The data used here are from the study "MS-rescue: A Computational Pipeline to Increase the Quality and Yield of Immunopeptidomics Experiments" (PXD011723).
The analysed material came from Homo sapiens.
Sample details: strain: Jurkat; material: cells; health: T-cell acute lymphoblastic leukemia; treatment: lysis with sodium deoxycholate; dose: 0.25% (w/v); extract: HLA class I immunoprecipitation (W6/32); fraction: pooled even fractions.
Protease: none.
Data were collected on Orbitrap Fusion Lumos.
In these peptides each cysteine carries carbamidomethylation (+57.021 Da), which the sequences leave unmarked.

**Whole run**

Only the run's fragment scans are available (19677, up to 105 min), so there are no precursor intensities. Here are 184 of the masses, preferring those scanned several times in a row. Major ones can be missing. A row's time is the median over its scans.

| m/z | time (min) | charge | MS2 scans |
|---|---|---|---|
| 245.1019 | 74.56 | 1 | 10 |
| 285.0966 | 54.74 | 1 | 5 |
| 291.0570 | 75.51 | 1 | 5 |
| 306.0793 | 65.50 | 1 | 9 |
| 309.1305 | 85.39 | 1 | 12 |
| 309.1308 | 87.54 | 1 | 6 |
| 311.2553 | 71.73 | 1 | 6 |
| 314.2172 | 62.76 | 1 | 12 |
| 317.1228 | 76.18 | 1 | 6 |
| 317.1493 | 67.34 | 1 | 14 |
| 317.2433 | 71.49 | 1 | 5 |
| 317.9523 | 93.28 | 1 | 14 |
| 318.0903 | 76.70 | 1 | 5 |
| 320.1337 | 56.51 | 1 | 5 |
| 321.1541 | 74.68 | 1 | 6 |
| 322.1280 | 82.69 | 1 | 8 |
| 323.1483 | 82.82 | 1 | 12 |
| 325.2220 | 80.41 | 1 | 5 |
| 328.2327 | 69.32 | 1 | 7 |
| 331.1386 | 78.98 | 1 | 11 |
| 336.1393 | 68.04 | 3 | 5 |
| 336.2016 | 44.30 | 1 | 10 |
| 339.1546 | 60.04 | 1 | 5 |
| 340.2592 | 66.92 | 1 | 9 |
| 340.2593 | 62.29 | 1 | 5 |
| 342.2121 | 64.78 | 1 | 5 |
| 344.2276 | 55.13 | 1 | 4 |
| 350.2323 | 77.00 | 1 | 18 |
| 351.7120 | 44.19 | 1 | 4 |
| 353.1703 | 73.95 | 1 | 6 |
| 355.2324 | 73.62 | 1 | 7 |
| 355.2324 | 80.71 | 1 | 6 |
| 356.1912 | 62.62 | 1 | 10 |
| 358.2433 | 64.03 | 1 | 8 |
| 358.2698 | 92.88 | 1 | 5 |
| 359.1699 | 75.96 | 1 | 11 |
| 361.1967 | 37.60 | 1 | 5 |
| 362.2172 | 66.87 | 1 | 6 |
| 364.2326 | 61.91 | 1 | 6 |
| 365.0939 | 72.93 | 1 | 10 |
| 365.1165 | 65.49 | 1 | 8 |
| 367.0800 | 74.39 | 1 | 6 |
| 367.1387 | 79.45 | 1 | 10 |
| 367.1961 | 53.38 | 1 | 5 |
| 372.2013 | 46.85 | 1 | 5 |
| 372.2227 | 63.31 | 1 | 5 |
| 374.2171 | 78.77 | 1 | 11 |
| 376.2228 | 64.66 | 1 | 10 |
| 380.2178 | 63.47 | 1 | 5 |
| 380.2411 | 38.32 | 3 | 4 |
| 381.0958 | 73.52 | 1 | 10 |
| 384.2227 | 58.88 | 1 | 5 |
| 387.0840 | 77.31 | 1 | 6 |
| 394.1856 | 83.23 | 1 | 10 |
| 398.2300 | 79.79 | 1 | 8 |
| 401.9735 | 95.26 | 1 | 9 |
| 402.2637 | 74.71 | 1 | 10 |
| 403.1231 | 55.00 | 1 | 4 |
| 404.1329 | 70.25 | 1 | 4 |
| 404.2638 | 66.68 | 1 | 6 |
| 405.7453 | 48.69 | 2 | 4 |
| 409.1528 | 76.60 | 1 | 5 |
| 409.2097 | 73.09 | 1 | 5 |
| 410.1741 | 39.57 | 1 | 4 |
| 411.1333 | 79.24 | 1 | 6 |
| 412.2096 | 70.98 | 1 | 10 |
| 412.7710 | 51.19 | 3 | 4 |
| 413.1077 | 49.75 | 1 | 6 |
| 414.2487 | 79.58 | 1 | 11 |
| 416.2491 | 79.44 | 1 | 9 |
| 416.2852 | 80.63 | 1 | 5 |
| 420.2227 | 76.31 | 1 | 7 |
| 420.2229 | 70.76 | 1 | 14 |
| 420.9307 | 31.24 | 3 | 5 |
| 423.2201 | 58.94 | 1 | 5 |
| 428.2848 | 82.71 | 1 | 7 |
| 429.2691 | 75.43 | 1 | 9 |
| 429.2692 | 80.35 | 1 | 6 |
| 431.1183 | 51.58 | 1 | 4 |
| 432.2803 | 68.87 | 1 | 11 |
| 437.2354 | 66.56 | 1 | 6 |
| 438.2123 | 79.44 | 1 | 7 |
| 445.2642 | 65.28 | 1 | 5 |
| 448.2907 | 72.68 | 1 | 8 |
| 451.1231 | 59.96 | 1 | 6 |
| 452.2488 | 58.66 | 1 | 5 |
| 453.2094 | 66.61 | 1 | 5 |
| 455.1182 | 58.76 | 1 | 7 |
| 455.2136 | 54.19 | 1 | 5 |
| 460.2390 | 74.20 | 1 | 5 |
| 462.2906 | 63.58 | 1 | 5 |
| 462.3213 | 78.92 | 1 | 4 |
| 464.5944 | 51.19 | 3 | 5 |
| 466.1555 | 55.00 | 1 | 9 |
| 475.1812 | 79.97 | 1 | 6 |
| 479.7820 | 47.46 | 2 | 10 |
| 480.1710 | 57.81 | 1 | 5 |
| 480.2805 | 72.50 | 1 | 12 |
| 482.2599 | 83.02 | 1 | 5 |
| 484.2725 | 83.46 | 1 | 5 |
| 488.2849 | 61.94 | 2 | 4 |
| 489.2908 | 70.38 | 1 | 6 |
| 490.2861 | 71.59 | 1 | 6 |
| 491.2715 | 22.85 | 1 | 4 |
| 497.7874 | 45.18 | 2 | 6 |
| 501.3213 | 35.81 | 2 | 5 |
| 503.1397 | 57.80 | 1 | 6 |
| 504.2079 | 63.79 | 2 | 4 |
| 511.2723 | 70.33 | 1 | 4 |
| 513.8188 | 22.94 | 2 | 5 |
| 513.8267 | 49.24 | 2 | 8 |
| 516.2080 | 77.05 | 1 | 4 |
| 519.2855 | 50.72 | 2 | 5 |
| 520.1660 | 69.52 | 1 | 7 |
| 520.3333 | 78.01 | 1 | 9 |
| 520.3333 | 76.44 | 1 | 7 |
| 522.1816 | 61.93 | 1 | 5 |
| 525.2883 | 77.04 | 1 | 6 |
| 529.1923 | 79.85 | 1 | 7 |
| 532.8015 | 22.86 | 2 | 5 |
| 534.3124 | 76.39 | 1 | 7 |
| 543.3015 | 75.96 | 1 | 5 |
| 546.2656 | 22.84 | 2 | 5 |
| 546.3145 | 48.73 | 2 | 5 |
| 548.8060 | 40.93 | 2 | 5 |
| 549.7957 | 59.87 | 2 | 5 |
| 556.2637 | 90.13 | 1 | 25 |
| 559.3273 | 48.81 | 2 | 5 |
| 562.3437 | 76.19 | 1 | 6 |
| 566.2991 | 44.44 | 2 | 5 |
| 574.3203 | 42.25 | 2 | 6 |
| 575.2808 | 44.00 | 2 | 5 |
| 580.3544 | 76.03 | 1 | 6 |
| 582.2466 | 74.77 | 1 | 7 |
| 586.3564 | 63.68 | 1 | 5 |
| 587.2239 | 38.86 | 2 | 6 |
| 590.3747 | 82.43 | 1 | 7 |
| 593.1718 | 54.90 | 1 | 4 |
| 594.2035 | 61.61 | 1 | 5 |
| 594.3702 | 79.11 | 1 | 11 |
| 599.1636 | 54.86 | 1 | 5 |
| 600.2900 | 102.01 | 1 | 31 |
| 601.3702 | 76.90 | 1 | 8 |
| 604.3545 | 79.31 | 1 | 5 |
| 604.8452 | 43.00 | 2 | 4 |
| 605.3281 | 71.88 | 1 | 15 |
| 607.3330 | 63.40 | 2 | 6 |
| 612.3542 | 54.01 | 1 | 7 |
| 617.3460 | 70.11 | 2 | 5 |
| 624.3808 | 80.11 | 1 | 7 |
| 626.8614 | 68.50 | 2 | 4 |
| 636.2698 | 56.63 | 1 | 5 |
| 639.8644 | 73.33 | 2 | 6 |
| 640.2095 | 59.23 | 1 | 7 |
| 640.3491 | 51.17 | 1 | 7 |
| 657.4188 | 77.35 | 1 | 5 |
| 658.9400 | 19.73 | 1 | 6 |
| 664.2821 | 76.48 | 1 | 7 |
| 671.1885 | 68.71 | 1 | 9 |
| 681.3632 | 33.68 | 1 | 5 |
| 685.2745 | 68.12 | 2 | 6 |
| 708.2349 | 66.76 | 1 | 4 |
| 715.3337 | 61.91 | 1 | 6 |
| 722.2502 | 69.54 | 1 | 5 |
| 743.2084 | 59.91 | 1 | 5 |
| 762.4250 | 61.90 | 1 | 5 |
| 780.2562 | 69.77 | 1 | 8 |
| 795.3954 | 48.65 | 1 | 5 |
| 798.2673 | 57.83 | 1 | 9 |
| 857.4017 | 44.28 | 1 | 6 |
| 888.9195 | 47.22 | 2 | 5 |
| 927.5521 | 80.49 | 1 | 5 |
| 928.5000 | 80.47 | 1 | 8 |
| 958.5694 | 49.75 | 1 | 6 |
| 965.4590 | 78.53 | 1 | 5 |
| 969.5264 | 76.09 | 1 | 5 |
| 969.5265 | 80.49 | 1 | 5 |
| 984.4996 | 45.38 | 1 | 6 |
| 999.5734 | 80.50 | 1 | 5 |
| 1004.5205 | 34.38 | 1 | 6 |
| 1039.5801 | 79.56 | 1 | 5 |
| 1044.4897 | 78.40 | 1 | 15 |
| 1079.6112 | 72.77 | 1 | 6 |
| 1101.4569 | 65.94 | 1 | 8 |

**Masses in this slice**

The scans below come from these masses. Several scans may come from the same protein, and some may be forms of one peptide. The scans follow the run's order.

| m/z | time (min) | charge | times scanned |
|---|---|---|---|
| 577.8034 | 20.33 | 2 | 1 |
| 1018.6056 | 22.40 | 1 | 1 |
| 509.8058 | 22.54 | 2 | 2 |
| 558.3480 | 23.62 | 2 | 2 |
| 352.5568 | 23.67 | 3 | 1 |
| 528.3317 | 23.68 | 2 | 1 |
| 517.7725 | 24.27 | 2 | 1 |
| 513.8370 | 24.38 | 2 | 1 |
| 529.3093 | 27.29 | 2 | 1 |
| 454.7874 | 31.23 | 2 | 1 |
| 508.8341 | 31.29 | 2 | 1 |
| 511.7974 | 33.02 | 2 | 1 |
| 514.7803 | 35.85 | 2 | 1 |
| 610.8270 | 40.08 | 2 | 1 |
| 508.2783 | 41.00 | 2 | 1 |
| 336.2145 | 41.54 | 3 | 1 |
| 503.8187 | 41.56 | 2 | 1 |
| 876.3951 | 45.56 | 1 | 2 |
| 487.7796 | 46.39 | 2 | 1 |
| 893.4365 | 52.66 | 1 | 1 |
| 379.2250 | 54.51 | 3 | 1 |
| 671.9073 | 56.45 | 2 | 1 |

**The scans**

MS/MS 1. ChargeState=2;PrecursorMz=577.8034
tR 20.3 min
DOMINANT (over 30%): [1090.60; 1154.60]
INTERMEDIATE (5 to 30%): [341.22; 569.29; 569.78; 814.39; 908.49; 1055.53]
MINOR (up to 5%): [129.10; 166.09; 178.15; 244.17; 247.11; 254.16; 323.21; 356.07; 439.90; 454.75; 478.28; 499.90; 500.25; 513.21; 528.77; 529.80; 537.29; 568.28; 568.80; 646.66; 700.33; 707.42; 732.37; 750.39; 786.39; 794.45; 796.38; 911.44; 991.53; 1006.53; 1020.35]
Proposed peptide: VM[Oxidation]NSKTHPPK, probability 99%
From: DNA (cytosine-5)-methyltransferase 1 (DNMT1, P26358)
Ions assigned: 1154.60 -> p, 341.22 -> y3, 814.39 -> b7, 569.29 -> p-NH3++, 1055.53 -> y9, 908.49 -> y8, 991.53 -> y9-CH4SO, 750.39 -> b7-CH4SO, 244.17 -> y2, 796.38 -> b7-H2O, 129.10 -> y1-H2O, 794.45 -> y7, 568.80 -> p-H2O++, 247.11 -> b2, 911.44 -> b8, 478.28 -> y4, 786.39 -> a7, 707.42 -> y6, 323.21 -> y3-H2O, 454.75 -> y8++

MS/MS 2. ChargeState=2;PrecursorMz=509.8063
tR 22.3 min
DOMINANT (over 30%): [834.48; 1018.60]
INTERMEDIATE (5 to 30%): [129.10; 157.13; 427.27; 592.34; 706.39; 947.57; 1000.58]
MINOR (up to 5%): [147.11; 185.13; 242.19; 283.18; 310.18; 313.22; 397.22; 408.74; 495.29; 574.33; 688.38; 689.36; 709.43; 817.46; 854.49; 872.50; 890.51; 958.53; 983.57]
Proposed peptide: ALKNPGKYK, probability 99%
From: S-formylglutathione hydrolase (ESD, P10768)
Ions assigned: 1018.60 -> p, 834.48 -> y7, 592.34 -> y5, 706.39 -> y6, 129.10 -> y1-H2O, 947.57 -> y8, 157.13 -> a2, 427.27 -> b4, 817.46 -> y7-NH3, 872.50 -> b8, 310.18 -> y2, 185.13 -> b2, 147.11 -> y1, 283.18 -> int PGK, 709.43 -> b7, 689.36 -> y6-NH3, 313.22 -> b3, 854.49 -> b8-H2O, 495.29 -> y4, 397.22 -> int KNPG, 242.19 -> int LK

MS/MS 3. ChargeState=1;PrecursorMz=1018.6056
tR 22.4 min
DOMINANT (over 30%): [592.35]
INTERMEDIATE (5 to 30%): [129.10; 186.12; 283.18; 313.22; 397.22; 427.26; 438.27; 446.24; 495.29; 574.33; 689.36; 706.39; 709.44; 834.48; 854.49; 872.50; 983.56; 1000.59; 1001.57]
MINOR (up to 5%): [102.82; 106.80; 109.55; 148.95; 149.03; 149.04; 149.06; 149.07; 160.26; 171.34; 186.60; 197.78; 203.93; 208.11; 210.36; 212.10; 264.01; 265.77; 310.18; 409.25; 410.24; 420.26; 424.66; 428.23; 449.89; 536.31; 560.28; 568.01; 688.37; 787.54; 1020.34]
The same neutral mass as scan 2, at another charge and at about the same time. The peaks in common include that scan's b4, b7, b8, y2, y4, y5, y6 and y7.
Proposed peptide: ALKNPGKYK, probability 99%
From: S-formylglutathione hydrolase (ESD, P10768)
Ions assigned: 592.35 -> y5, 283.18 -> int PGK, 706.39 -> y6, 446.24 -> int PGKY, 427.26 -> b4, 129.10 -> y1-H2O, 709.44 -> b7, 834.48 -> y7, 872.50 -> b8, 854.49 -> b8-H2O, 1001.57 -> p-NH3, 397.22 -> int KNPG, 438.27 -> y3, 1000.59 -> p-H2O, 313.22 -> b3, 689.36 -> y6-NH3, 495.29 -> y4, 186.12 -> int GK, 310.18 -> y2, 410.24 -> b4-NH3, 409.25 -> b4-H2O, 212.10 -> int NP, 420.26 -> y3-H2O

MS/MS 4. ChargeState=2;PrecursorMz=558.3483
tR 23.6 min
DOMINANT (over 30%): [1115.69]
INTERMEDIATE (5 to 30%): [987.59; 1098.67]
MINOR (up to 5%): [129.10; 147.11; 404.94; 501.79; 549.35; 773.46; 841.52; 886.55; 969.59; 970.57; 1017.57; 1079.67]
Proposed peptide: KTLQRTLQK, probability 99%
From: U4/U6 small nuclear ribonucleoprotein Prp31 (PRPF31, Q8WWY3)
Ions assigned: 1115.69 -> p, 987.59 -> y8, 969.59 -> b8, 549.35 -> p-H2O++, 129.10 -> y1-H2O, 886.55 -> y7, 841.52 -> b7, 970.57 -> y8-NH3, 773.46 -> y6, 147.11 -> y1

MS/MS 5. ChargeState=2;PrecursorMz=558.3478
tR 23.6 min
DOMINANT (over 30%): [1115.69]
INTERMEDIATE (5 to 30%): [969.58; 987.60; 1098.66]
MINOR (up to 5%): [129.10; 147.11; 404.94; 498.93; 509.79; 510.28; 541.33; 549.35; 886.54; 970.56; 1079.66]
Same precursor as scan 4 and at about the same time. Recurring here: scan 4's b8, y1, y7 and y8.
Proposed peptide: KTLQRTLQK, probability 90%
From: U4/U6 small nuclear ribonucleoprotein Prp31 (PRPF31, Q8WWY3)
Ions assigned: 1115.69 -> p, 987.60 -> y8, 969.58 -> b8, 886.54 -> y7, 129.10 -> y1-H2O, 549.35 -> p-H2O++, 970.56 -> y8-NH3, 147.11 -> y1

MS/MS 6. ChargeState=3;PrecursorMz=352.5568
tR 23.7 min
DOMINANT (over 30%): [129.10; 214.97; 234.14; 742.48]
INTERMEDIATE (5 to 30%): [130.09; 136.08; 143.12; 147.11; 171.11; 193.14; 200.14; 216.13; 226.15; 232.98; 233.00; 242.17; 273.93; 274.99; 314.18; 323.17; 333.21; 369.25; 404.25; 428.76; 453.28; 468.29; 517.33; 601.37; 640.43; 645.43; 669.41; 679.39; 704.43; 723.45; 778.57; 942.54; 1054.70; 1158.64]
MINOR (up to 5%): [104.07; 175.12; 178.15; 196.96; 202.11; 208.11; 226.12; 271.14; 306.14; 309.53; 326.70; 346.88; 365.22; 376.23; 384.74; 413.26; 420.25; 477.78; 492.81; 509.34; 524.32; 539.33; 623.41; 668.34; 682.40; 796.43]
Proposed peptide: AKNPKIAVSK, probability 99%
From: Chromodomain-helicase-DNA-binding protein 4 (CHD4, Q14839)
Ions assigned: 129.10 -> y1-H2O, 234.14 -> y2, 742.48 -> y7, 404.25 -> y4, 147.11 -> y1, 517.33 -> y5, 130.09 -> y1-NH3, 333.21 -> y3, 216.13 -> y2-H2O, 200.14 -> b2, 314.18 -> b3, 468.29 -> int KNPK, 645.43 -> y6, 428.76 -> y8++, 723.45 -> b7, 453.28 -> int NPKI, 420.25 -> y8-NH3++, 492.81 -> y9++, 509.34 -> int PKIAV, 539.33 -> b5, 346.88 -> p-NH3+++

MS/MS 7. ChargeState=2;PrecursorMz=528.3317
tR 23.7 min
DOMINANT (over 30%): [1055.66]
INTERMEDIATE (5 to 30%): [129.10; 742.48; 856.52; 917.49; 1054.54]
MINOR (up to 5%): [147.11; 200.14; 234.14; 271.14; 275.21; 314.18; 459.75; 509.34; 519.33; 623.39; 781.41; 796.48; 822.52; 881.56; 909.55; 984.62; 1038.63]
Same neutral mass as scan 6, at another charge and at about the same time. Recurring here: scan 6's b2, b3, y1, y2 and y7.
Proposed peptide: AKNPKIAVSK, probability 99%
From: Chromodomain-helicase-DNA-binding protein 4 (CHD4, Q14839)
Ions assigned: 1055.66 -> p, 856.52 -> y8, 742.48 -> y7, 129.10 -> y1-H2O, 200.14 -> b2, 314.18 -> b3, 822.52 -> b8, 984.62 -> y9, 147.11 -> y1, 234.14 -> y2, 909.55 -> b9, 519.33 -> p-H2O++, 509.34 -> int PKIAV

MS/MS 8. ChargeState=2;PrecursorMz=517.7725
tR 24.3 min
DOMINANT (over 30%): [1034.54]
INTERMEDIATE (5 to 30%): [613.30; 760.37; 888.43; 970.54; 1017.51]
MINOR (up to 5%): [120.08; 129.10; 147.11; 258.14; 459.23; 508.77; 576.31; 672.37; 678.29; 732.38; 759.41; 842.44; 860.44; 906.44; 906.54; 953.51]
Proposed peptide: RTNSPGFQK, probability 99%
From: RNA-binding protein 26 (RBM26, Q5T8P6)
Ions assigned: 1034.54 -> p, 760.37 -> b7, 888.43 -> b8, 613.30 -> b6, 129.10 -> y1-H2O, 732.38 -> a7, 147.11 -> y1, 860.44 -> a8, 459.23 -> b4, 120.08 -> immonium F, 258.14 -> y2-NH3, 508.77 -> p-H2O++, 576.31 -> y5

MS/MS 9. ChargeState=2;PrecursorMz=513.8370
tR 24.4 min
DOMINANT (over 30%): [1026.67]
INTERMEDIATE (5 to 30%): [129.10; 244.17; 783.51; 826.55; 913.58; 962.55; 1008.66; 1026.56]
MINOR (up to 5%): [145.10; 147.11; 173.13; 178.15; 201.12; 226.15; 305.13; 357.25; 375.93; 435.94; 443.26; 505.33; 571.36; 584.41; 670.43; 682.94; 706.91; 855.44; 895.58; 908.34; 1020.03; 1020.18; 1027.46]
Proposed peptide: ISNKKVLPK, probability 99%
From: E3 ubiquitin-protein ligase DTX3L (DTX3L, Q8TDB6)
Ions assigned: 1026.67 -> p, 913.58 -> y8, 783.51 -> b7, 244.17 -> y2, 826.55 -> y7, 129.10 -> y1-H2O, 895.58 -> y8-H2O, 670.43 -> b6, 226.15 -> y2-H2O, 584.41 -> y5, 147.11 -> y1, 571.36 -> b5, 443.26 -> b4, 173.13 -> a2, 201.12 -> b2, 357.25 -> y3

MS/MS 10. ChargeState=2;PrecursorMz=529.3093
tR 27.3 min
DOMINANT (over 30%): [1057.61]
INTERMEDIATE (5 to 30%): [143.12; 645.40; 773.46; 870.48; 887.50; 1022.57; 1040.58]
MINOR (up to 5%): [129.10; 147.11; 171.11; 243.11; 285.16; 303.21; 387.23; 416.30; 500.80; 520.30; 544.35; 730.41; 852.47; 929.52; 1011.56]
Proposed peptide: GLNQTQLRK, probability 99%
From: NADH-ubiquinone oxidoreductase chain 2 (MT-ND2, P03891)
Ions assigned: 1057.61 -> p, 887.50 -> y7, 645.40 -> y5, 773.46 -> y6, 143.12 -> a2, 870.48 -> y7-NH3, 544.35 -> y4, 129.10 -> y1-H2O, 171.11 -> b2, 500.80 -> y8++, 520.30 -> p-H2O++, 387.23 -> y6++, 416.30 -> y3, 303.21 -> y2, 285.16 -> b3, 147.11 -> y1

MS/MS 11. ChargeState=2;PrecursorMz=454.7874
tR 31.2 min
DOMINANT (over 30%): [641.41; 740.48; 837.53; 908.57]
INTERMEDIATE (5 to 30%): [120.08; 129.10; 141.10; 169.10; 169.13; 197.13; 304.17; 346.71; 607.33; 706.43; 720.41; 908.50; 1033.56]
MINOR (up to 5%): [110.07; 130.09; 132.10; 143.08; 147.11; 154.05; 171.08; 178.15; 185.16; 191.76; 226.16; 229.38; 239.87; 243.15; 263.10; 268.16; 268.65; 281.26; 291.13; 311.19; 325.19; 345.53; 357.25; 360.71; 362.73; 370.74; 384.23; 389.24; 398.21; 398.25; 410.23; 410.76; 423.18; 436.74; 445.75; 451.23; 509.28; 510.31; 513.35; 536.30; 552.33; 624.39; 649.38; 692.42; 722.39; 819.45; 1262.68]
Proposed peptide: APVQRPKL, probability 99%
From: FERM domain-containing protein 8 (FRMD8, Q9BZ67)
Ions assigned: 837.53 -> y7, 908.57 -> p, 740.48 -> y6, 641.41 -> y5, 141.10 -> a2, 706.43 -> int PVQRPK, 169.10 -> b2, 169.13 -> int PV-CO, 197.13 -> int PV, 513.35 -> y4, 370.74 -> y6++, 410.76 -> y7-NH3++, 389.24 -> b7++, 510.31 -> int QRPK, 552.33 -> b5, 624.39 -> y5-NH3, 649.38 -> b6, 357.25 -> y3, 268.16 -> b3, 384.23 -> int VQR, 226.16 -> int PK, 325.19 -> b6++, 132.10 -> y1

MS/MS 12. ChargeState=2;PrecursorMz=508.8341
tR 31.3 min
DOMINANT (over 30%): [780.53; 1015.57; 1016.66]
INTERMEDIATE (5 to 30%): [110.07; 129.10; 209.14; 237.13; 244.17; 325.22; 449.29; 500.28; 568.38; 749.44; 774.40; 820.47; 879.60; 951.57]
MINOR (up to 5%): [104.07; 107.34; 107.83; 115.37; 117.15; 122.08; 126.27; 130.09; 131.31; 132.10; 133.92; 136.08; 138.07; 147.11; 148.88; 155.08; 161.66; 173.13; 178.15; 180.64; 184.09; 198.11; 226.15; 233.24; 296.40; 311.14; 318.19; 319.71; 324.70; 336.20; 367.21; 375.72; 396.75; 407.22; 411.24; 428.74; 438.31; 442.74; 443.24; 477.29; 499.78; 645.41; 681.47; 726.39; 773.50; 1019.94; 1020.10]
Proposed peptide: HVVLPVKPK, probability 99%
From: Cytoskeleton-associated protein 2-like (CKAP2L, Q8IYA6)
Ions assigned: 1016.66 -> p, 780.53 -> y7, 129.10 -> y1-H2O, 237.13 -> b2, 244.17 -> y2, 209.14 -> a2, 449.29 -> b4, 879.60 -> y8, 568.38 -> y5, 325.22 -> int PVK, 110.07 -> immonium H, 681.47 -> y6, 226.15 -> y2-H2O, 645.41 -> b6, 773.50 -> b7, 336.20 -> b3, 318.19 -> b3-H2O, 438.31 -> int LPVK, 147.11 -> y1, 130.09 -> y1-NH3

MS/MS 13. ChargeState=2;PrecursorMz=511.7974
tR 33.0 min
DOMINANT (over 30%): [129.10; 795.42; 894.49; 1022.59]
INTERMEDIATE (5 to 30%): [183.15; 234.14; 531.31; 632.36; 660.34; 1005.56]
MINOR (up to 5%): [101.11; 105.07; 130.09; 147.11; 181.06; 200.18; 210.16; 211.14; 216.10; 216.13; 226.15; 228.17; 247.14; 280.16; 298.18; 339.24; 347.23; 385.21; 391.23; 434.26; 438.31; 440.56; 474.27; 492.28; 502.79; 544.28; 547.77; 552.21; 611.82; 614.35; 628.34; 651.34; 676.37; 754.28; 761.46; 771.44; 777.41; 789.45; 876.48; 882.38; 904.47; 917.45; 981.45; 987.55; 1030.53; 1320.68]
Proposed peptide: KVYTPSISK, probability 99%
From: Threonylcarbamoyladenosine tRNA methylthiotransferase (CDKAL1, Q5VV42)
Ions assigned: 1022.59 -> p, 795.42 -> y7, 894.49 -> y8, 129.10 -> y1-H2O, 531.31 -> y5, 234.14 -> y2, 632.36 -> y6, 777.41 -> y7-H2O, 876.48 -> b8, 789.45 -> b7, 228.17 -> b2, 147.11 -> y1, 502.79 -> p-H2O++, 676.37 -> b6, 211.14 -> b2-NH3, 492.28 -> b4, 216.13 -> y2-H2O, 210.16 -> b2-H2O, 391.23 -> b3, 101.11 -> a1, 347.23 -> y3, 385.21 -> int PSIS, 474.27 -> b4-H2O, 130.09 -> y1-NH3, 771.44 -> b7-H2O, 200.18 -> a2, 761.46 -> a7, 280.16 -> int PSI-H2O, 614.35 -> y6-H2O, 298.18 -> int PSI, 434.26 -> y4

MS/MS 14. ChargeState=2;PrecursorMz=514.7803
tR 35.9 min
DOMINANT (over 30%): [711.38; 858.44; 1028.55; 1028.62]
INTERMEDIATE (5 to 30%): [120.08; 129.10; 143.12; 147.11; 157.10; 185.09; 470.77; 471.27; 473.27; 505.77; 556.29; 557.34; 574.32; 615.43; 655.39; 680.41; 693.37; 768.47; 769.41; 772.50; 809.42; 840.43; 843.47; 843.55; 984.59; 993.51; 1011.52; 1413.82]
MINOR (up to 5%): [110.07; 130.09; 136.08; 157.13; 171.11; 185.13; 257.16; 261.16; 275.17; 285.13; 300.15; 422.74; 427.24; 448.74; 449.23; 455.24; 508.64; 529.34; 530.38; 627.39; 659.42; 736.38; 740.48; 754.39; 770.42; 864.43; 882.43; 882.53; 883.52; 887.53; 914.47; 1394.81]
Proposed peptide: GLFHTPTQK, probability 99%
From: E3 ubiquitin-protein ligase pellino homolog 2 (PELI2, Q9HAT8)
Ions assigned: 1028.55 -> p, 711.38 -> y6, 858.44 -> y7, 574.32 -> y5, 473.27 -> y4, 129.10 -> y1-H2O, 505.77 -> p-H2O++, 556.29 -> b5, 840.43 -> y7-H2O, 147.11 -> y1, 120.08 -> immonium F, 693.37 -> y6-H2O, 143.12 -> a2, 455.24 -> b4, 736.38 -> b7-H2O, 130.09 -> y1-NH3, 110.07 -> immonium H, 754.39 -> b7, 427.24 -> a4, 864.43 -> b8-H2O, 171.11 -> b2, 300.15 -> int TPT, 275.17 -> y2, 257.16 -> y2-H2O

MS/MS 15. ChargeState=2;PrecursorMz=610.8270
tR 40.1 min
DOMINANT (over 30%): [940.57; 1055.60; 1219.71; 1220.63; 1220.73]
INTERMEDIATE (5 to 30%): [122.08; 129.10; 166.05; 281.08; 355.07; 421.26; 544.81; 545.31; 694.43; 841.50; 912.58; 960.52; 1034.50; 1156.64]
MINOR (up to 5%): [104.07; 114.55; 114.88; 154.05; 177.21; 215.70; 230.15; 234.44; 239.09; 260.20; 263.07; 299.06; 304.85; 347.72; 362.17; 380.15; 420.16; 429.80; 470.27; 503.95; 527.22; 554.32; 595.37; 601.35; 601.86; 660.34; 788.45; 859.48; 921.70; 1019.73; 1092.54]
Proposed peptide: KPRNVVFVDM[Oxidation], probability 99%
From: Heat shock 70 kDa protein 4 (HSPA4, P34932)
Ions assigned: 940.57 -> b8, 1055.60 -> b9, 281.08 -> y2, 841.50 -> b7, 912.58 -> a8, 694.43 -> b6, 166.05 -> y1, 421.26 -> b7++, 1092.54 -> y9, 380.15 -> y3, 263.07 -> y2-H2O, 595.37 -> b5, 347.72 -> b6++, 527.22 -> y4, 362.17 -> int FVD

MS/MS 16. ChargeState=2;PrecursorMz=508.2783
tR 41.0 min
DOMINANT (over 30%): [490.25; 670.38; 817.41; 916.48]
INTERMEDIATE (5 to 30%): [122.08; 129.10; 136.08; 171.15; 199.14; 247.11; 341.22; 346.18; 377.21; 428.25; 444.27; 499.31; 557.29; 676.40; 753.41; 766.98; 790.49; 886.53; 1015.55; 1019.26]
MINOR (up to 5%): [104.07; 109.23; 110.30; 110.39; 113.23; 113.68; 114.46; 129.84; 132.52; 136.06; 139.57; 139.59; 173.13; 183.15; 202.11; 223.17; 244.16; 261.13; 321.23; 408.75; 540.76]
Proposed peptide: VVM[Oxidation]LESPPK, probability 99%
From: Poly(rC)-binding protein 3 (PCBP3, P57721)
Ions assigned: 817.41 -> y7, 916.48 -> y8, 670.38 -> y6, 171.15 -> a2, 341.22 -> y3, 753.41 -> y7-CH4SO, 1015.55 -> p, 199.14 -> b2, 129.10 -> y1-H2O, 557.29 -> y5, 346.18 -> b3, 428.25 -> y4, 247.11 -> int VM[Oxidation], 244.16 -> y2, 261.13 -> int M[Oxidation]L

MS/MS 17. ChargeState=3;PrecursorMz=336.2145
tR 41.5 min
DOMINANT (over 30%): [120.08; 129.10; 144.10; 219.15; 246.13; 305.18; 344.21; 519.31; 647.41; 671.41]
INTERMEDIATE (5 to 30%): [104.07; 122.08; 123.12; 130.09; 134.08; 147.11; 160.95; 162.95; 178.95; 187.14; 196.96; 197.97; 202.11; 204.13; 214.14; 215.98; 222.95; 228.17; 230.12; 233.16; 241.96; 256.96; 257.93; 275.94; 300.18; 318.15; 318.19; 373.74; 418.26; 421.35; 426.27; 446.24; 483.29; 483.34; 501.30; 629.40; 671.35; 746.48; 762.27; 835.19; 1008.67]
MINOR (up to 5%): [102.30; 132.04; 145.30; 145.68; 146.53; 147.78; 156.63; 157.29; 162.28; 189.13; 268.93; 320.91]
Proposed peptide: IFVKTLTGK, probability 99%
From: Ubiquitin-ribosomal protein eL40 fusion protein (UBA52, P62987) (or a close relative)
Ions assigned: 120.08 -> immonium F, 129.10 -> y1-H2O, 519.31 -> y5, 647.41 -> y6, 305.18 -> y3, 204.13 -> y2, 418.26 -> y4, 373.74 -> y7++, 233.16 -> a2, 746.48 -> y7, 130.09 -> y1-NH3, 147.11 -> y1, 629.40 -> y6-H2O, 501.30 -> y5-H2O

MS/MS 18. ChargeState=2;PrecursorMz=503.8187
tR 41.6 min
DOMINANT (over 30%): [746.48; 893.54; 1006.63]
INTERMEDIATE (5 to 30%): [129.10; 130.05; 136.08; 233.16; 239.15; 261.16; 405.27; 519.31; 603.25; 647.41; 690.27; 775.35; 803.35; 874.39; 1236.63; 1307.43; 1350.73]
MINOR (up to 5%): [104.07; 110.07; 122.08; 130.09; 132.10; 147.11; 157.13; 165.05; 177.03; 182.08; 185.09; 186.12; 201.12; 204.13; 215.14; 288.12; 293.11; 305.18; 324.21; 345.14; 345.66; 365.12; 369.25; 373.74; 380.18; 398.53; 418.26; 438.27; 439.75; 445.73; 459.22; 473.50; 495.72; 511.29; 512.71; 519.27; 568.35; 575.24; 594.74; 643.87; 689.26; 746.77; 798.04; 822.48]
The same neutral mass as scan 17, in a different charge state and at about the same time. Shared peaks include scan 17's y1, y2, y3, y4, y5, y6, y7 and y7++.
Proposed peptide: IFVKTLTGK, probability 99%
From: Ubiquitin-ribosomal protein eL40 fusion protein (UBA52, P62987) (or a close relative)
Ions assigned: 1006.63 -> p, 893.54 -> y8, 746.48 -> y7, 233.16 -> a2, 647.41 -> y6, 261.16 -> b2, 129.10 -> y1-H2O, 519.31 -> y5, 373.74 -> y7++, 147.11 -> y1, 204.13 -> y2, 438.27 -> y8-H2O++, 305.18 -> y3, 418.26 -> y4, 130.09 -> y1-NH3, 324.21 -> y6++, 186.12 -> y2-H2O, 201.12 -> y4-NH3++

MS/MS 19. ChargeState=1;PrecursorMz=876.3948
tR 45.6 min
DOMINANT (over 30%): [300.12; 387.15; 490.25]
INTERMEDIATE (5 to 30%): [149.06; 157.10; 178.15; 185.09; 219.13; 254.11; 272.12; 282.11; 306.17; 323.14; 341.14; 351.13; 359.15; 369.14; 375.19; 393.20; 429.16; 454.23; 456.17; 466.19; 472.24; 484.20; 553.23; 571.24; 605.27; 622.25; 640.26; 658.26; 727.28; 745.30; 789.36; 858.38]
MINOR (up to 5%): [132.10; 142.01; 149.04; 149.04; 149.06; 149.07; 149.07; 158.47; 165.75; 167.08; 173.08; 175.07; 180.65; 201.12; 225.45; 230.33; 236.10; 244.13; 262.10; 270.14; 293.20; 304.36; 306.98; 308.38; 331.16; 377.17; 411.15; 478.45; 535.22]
Proposed peptide: SPSDPSSSL, probability 99%
From: FERM domain-containing protein 8 (FRMD8, Q9BZ67)
Ions assigned: 490.25 -> y5, 387.15 -> b4, 300.12 -> int PSD, 185.09 -> b2, 369.14 -> b4-H2O, 157.10 -> a2, 359.15 -> a4, 640.26 -> b7-H2O, 272.12 -> b3, 571.24 -> b6, 282.11 -> int PSD-H2O, 466.19 -> b5-H2O, 306.17 -> y3, 553.23 -> b6-H2O, 484.20 -> b5, 858.38 -> p-H2O, 789.36 -> y8, 219.13 -> y2, 605.27 -> y6, 375.19 -> y4-H2O, 658.26 -> b7, 393.20 -> y4, 727.28 -> b8-H2O, 745.30 -> b8, 472.24 -> y5-H2O, 175.07 -> int SS, 262.10 -> int SSS, 244.13 -> a3, 201.12 -> y2-H2O, 132.10 -> y1

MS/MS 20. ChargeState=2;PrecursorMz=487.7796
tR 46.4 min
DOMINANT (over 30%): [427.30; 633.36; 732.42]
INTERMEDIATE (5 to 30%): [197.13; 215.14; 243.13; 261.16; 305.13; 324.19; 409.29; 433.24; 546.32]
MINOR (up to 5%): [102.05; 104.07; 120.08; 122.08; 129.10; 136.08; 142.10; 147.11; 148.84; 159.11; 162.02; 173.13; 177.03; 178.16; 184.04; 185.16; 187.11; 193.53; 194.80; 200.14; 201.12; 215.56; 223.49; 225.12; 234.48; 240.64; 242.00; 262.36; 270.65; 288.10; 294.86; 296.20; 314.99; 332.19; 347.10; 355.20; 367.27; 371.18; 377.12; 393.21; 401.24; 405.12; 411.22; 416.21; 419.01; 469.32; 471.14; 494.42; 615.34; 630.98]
Proposed peptide: ELVSITANK, probability 99%
From: Serine hydroxymethyltransferase, mitochondrial (SHMT2, P34897)
Ions assigned: 633.36 -> y6, 732.42 -> y7, 215.14 -> a2, 433.24 -> y4, 243.13 -> b2, 546.32 -> y5, 261.16 -> y2, 324.19 -> b3-H2O, 411.22 -> b4-H2O, 173.13 -> int SI-CO, 129.10 -> y1-H2O, 332.19 -> y3, 225.12 -> b2-H2O, 159.11 -> int VS-CO, 615.34 -> y6-H2O, 187.11 -> int VS, 416.21 -> y4-NH3, 401.24 -> int VSIT, 102.05 -> a1, 147.11 -> y1, 201.12 -> int SI

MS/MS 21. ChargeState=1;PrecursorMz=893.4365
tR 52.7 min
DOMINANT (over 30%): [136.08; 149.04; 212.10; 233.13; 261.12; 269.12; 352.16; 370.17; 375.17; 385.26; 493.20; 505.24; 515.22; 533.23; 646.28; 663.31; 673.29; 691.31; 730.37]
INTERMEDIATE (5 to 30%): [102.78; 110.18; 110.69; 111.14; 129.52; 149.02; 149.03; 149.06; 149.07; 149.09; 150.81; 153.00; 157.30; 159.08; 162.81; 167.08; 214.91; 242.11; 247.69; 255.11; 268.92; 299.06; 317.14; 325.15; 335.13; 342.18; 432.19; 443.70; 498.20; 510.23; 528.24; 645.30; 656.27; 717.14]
Proposed peptide: YPNGTSAAL, probability 99%
From: Cold shock domain-containing protein E1 (CSDE1, O75534)
Ions assigned: 370.17 -> int PNGT, 269.12 -> int PNG, 730.37 -> y8, 673.29 -> b7-H2O, 233.13 -> a2, 663.31 -> a7, 533.23 -> b5, 505.24 -> a5, 691.31 -> b7, 136.08 -> immonium Y, 375.17 -> b3, 261.12 -> b2, 515.22 -> b5-H2O, 432.19 -> b4, 528.24 -> int PNGTSA, 317.14 -> int GTSA

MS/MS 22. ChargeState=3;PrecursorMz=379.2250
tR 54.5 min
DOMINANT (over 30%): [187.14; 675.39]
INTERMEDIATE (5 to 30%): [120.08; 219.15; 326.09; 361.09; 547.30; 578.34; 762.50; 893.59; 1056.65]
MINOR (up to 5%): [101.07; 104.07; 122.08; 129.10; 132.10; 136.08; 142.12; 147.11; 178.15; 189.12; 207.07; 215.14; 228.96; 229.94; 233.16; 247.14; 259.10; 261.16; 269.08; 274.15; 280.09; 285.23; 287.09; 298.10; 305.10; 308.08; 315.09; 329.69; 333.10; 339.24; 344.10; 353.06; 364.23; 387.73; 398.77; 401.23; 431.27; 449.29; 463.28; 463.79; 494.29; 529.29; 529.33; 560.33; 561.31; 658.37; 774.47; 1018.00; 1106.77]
Proposed peptide: TLFVPFRQK, probability 99%
From: Pannexin-1 (PANX1, Q96RD7)
Ions assigned: 675.39 -> y5, 187.14 -> a2, 120.08 -> immonium F, 219.15 -> int FV-CO, 578.34 -> y4, 233.16 -> int LF-CO, 129.10 -> y1-H2O, 658.37 -> y5-NH3, 431.27 -> y3, 247.14 -> int FV, 101.07 -> immonium Q, 261.16 -> int LF, 774.47 -> y6, 215.14 -> b2, 401.23 -> int PFR, 561.31 -> y4-NH3, 387.73 -> y6++, 529.29 -> int PFRQ, 560.33 -> y4-H2O, 147.11 -> y1, 329.69 -> y5-NH3++

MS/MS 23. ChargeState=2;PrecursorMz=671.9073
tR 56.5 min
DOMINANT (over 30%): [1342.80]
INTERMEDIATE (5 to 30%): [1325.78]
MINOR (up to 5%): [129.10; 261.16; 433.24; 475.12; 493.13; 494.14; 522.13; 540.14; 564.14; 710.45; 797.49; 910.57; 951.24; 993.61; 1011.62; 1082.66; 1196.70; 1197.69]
Proposed peptide: RVLELVSITANK, probability 99%
From: Serine hydroxymethyltransferase, mitochondrial (SHMT2, P34897)
Ions assigned: 1342.80 -> p, 1082.66 -> b10, 910.57 -> b8, 797.49 -> b7, 1011.62 -> b9, 710.45 -> b6, 1196.70 -> b11, 261.16 -> y2, 993.61 -> b9-H2O, 129.10 -> y1-H2O, 433.24 -> y4

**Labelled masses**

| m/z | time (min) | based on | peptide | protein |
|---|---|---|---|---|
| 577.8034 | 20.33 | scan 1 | VM[Oxidation]NSKTHPPK | DNMT1 |
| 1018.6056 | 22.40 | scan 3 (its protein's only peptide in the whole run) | ALKNPGKYK | ESD (rests on one peptide) |
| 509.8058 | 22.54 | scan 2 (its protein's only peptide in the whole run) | ALKNPGKYK | ESD (rests on one peptide) |
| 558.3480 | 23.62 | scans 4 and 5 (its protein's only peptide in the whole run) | KTLQRTLQK | PRPF31 (rests on one peptide) |
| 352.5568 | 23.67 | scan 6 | AKNPKIAVSK | CHD4 |
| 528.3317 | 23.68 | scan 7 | AKNPKIAVSK | CHD4 |
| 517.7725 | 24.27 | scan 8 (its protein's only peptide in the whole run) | RTNSPGFQK | RBM26 (rests on one peptide) |
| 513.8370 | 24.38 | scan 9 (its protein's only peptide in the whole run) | ISNKKVLPK | DTX3L (rests on one peptide) |
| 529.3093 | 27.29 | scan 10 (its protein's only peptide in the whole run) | GLNQTQLRK | MT-ND2 (rests on one peptide) |
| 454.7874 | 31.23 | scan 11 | APVQRPKL | FRMD8 |
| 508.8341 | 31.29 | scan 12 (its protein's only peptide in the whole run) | HVVLPVKPK | CKAP2L (rests on one peptide) |
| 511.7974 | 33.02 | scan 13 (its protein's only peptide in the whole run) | KVYTPSISK | CDKAL1 (rests on one peptide) |
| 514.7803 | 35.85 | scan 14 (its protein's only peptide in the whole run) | GLFHTPTQK | PELI2 (rests on one peptide) |
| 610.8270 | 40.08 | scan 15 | KPRNVVFVDM[Oxidation] | HSPA4 |
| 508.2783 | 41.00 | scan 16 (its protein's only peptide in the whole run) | VVM[Oxidation]LESPPK | PCBP3 (rests on one peptide) |
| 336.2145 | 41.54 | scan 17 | IFVKTLTGK | UBA52 (or a close relative) |
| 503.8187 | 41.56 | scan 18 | IFVKTLTGK | UBA52 (or a close relative) |
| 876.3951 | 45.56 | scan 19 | SPSDPSSSL | FRMD8 |
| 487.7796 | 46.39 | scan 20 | ELVSITANK | SHMT2 |
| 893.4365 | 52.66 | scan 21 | YPNGTSAAL | CSDE1 |
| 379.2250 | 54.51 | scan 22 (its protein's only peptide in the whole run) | TLFVPFRQK | PANX1 (rests on one peptide) |
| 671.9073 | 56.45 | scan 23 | RVLELVSITANK | SHMT2 |

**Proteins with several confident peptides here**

- Scans 11 and 19: 2 peptides of FERM domain-containing protein 8 (FRMD8, Q9BZ67). These scans cover residues 387-403 of its 464 residues.
- Scans 20 and 23: 2 peptides of Serine hydroxymethyltransferase, mitochondrial (SHMT2, P34897). These scans cover residues 398-409 of its 504 residues.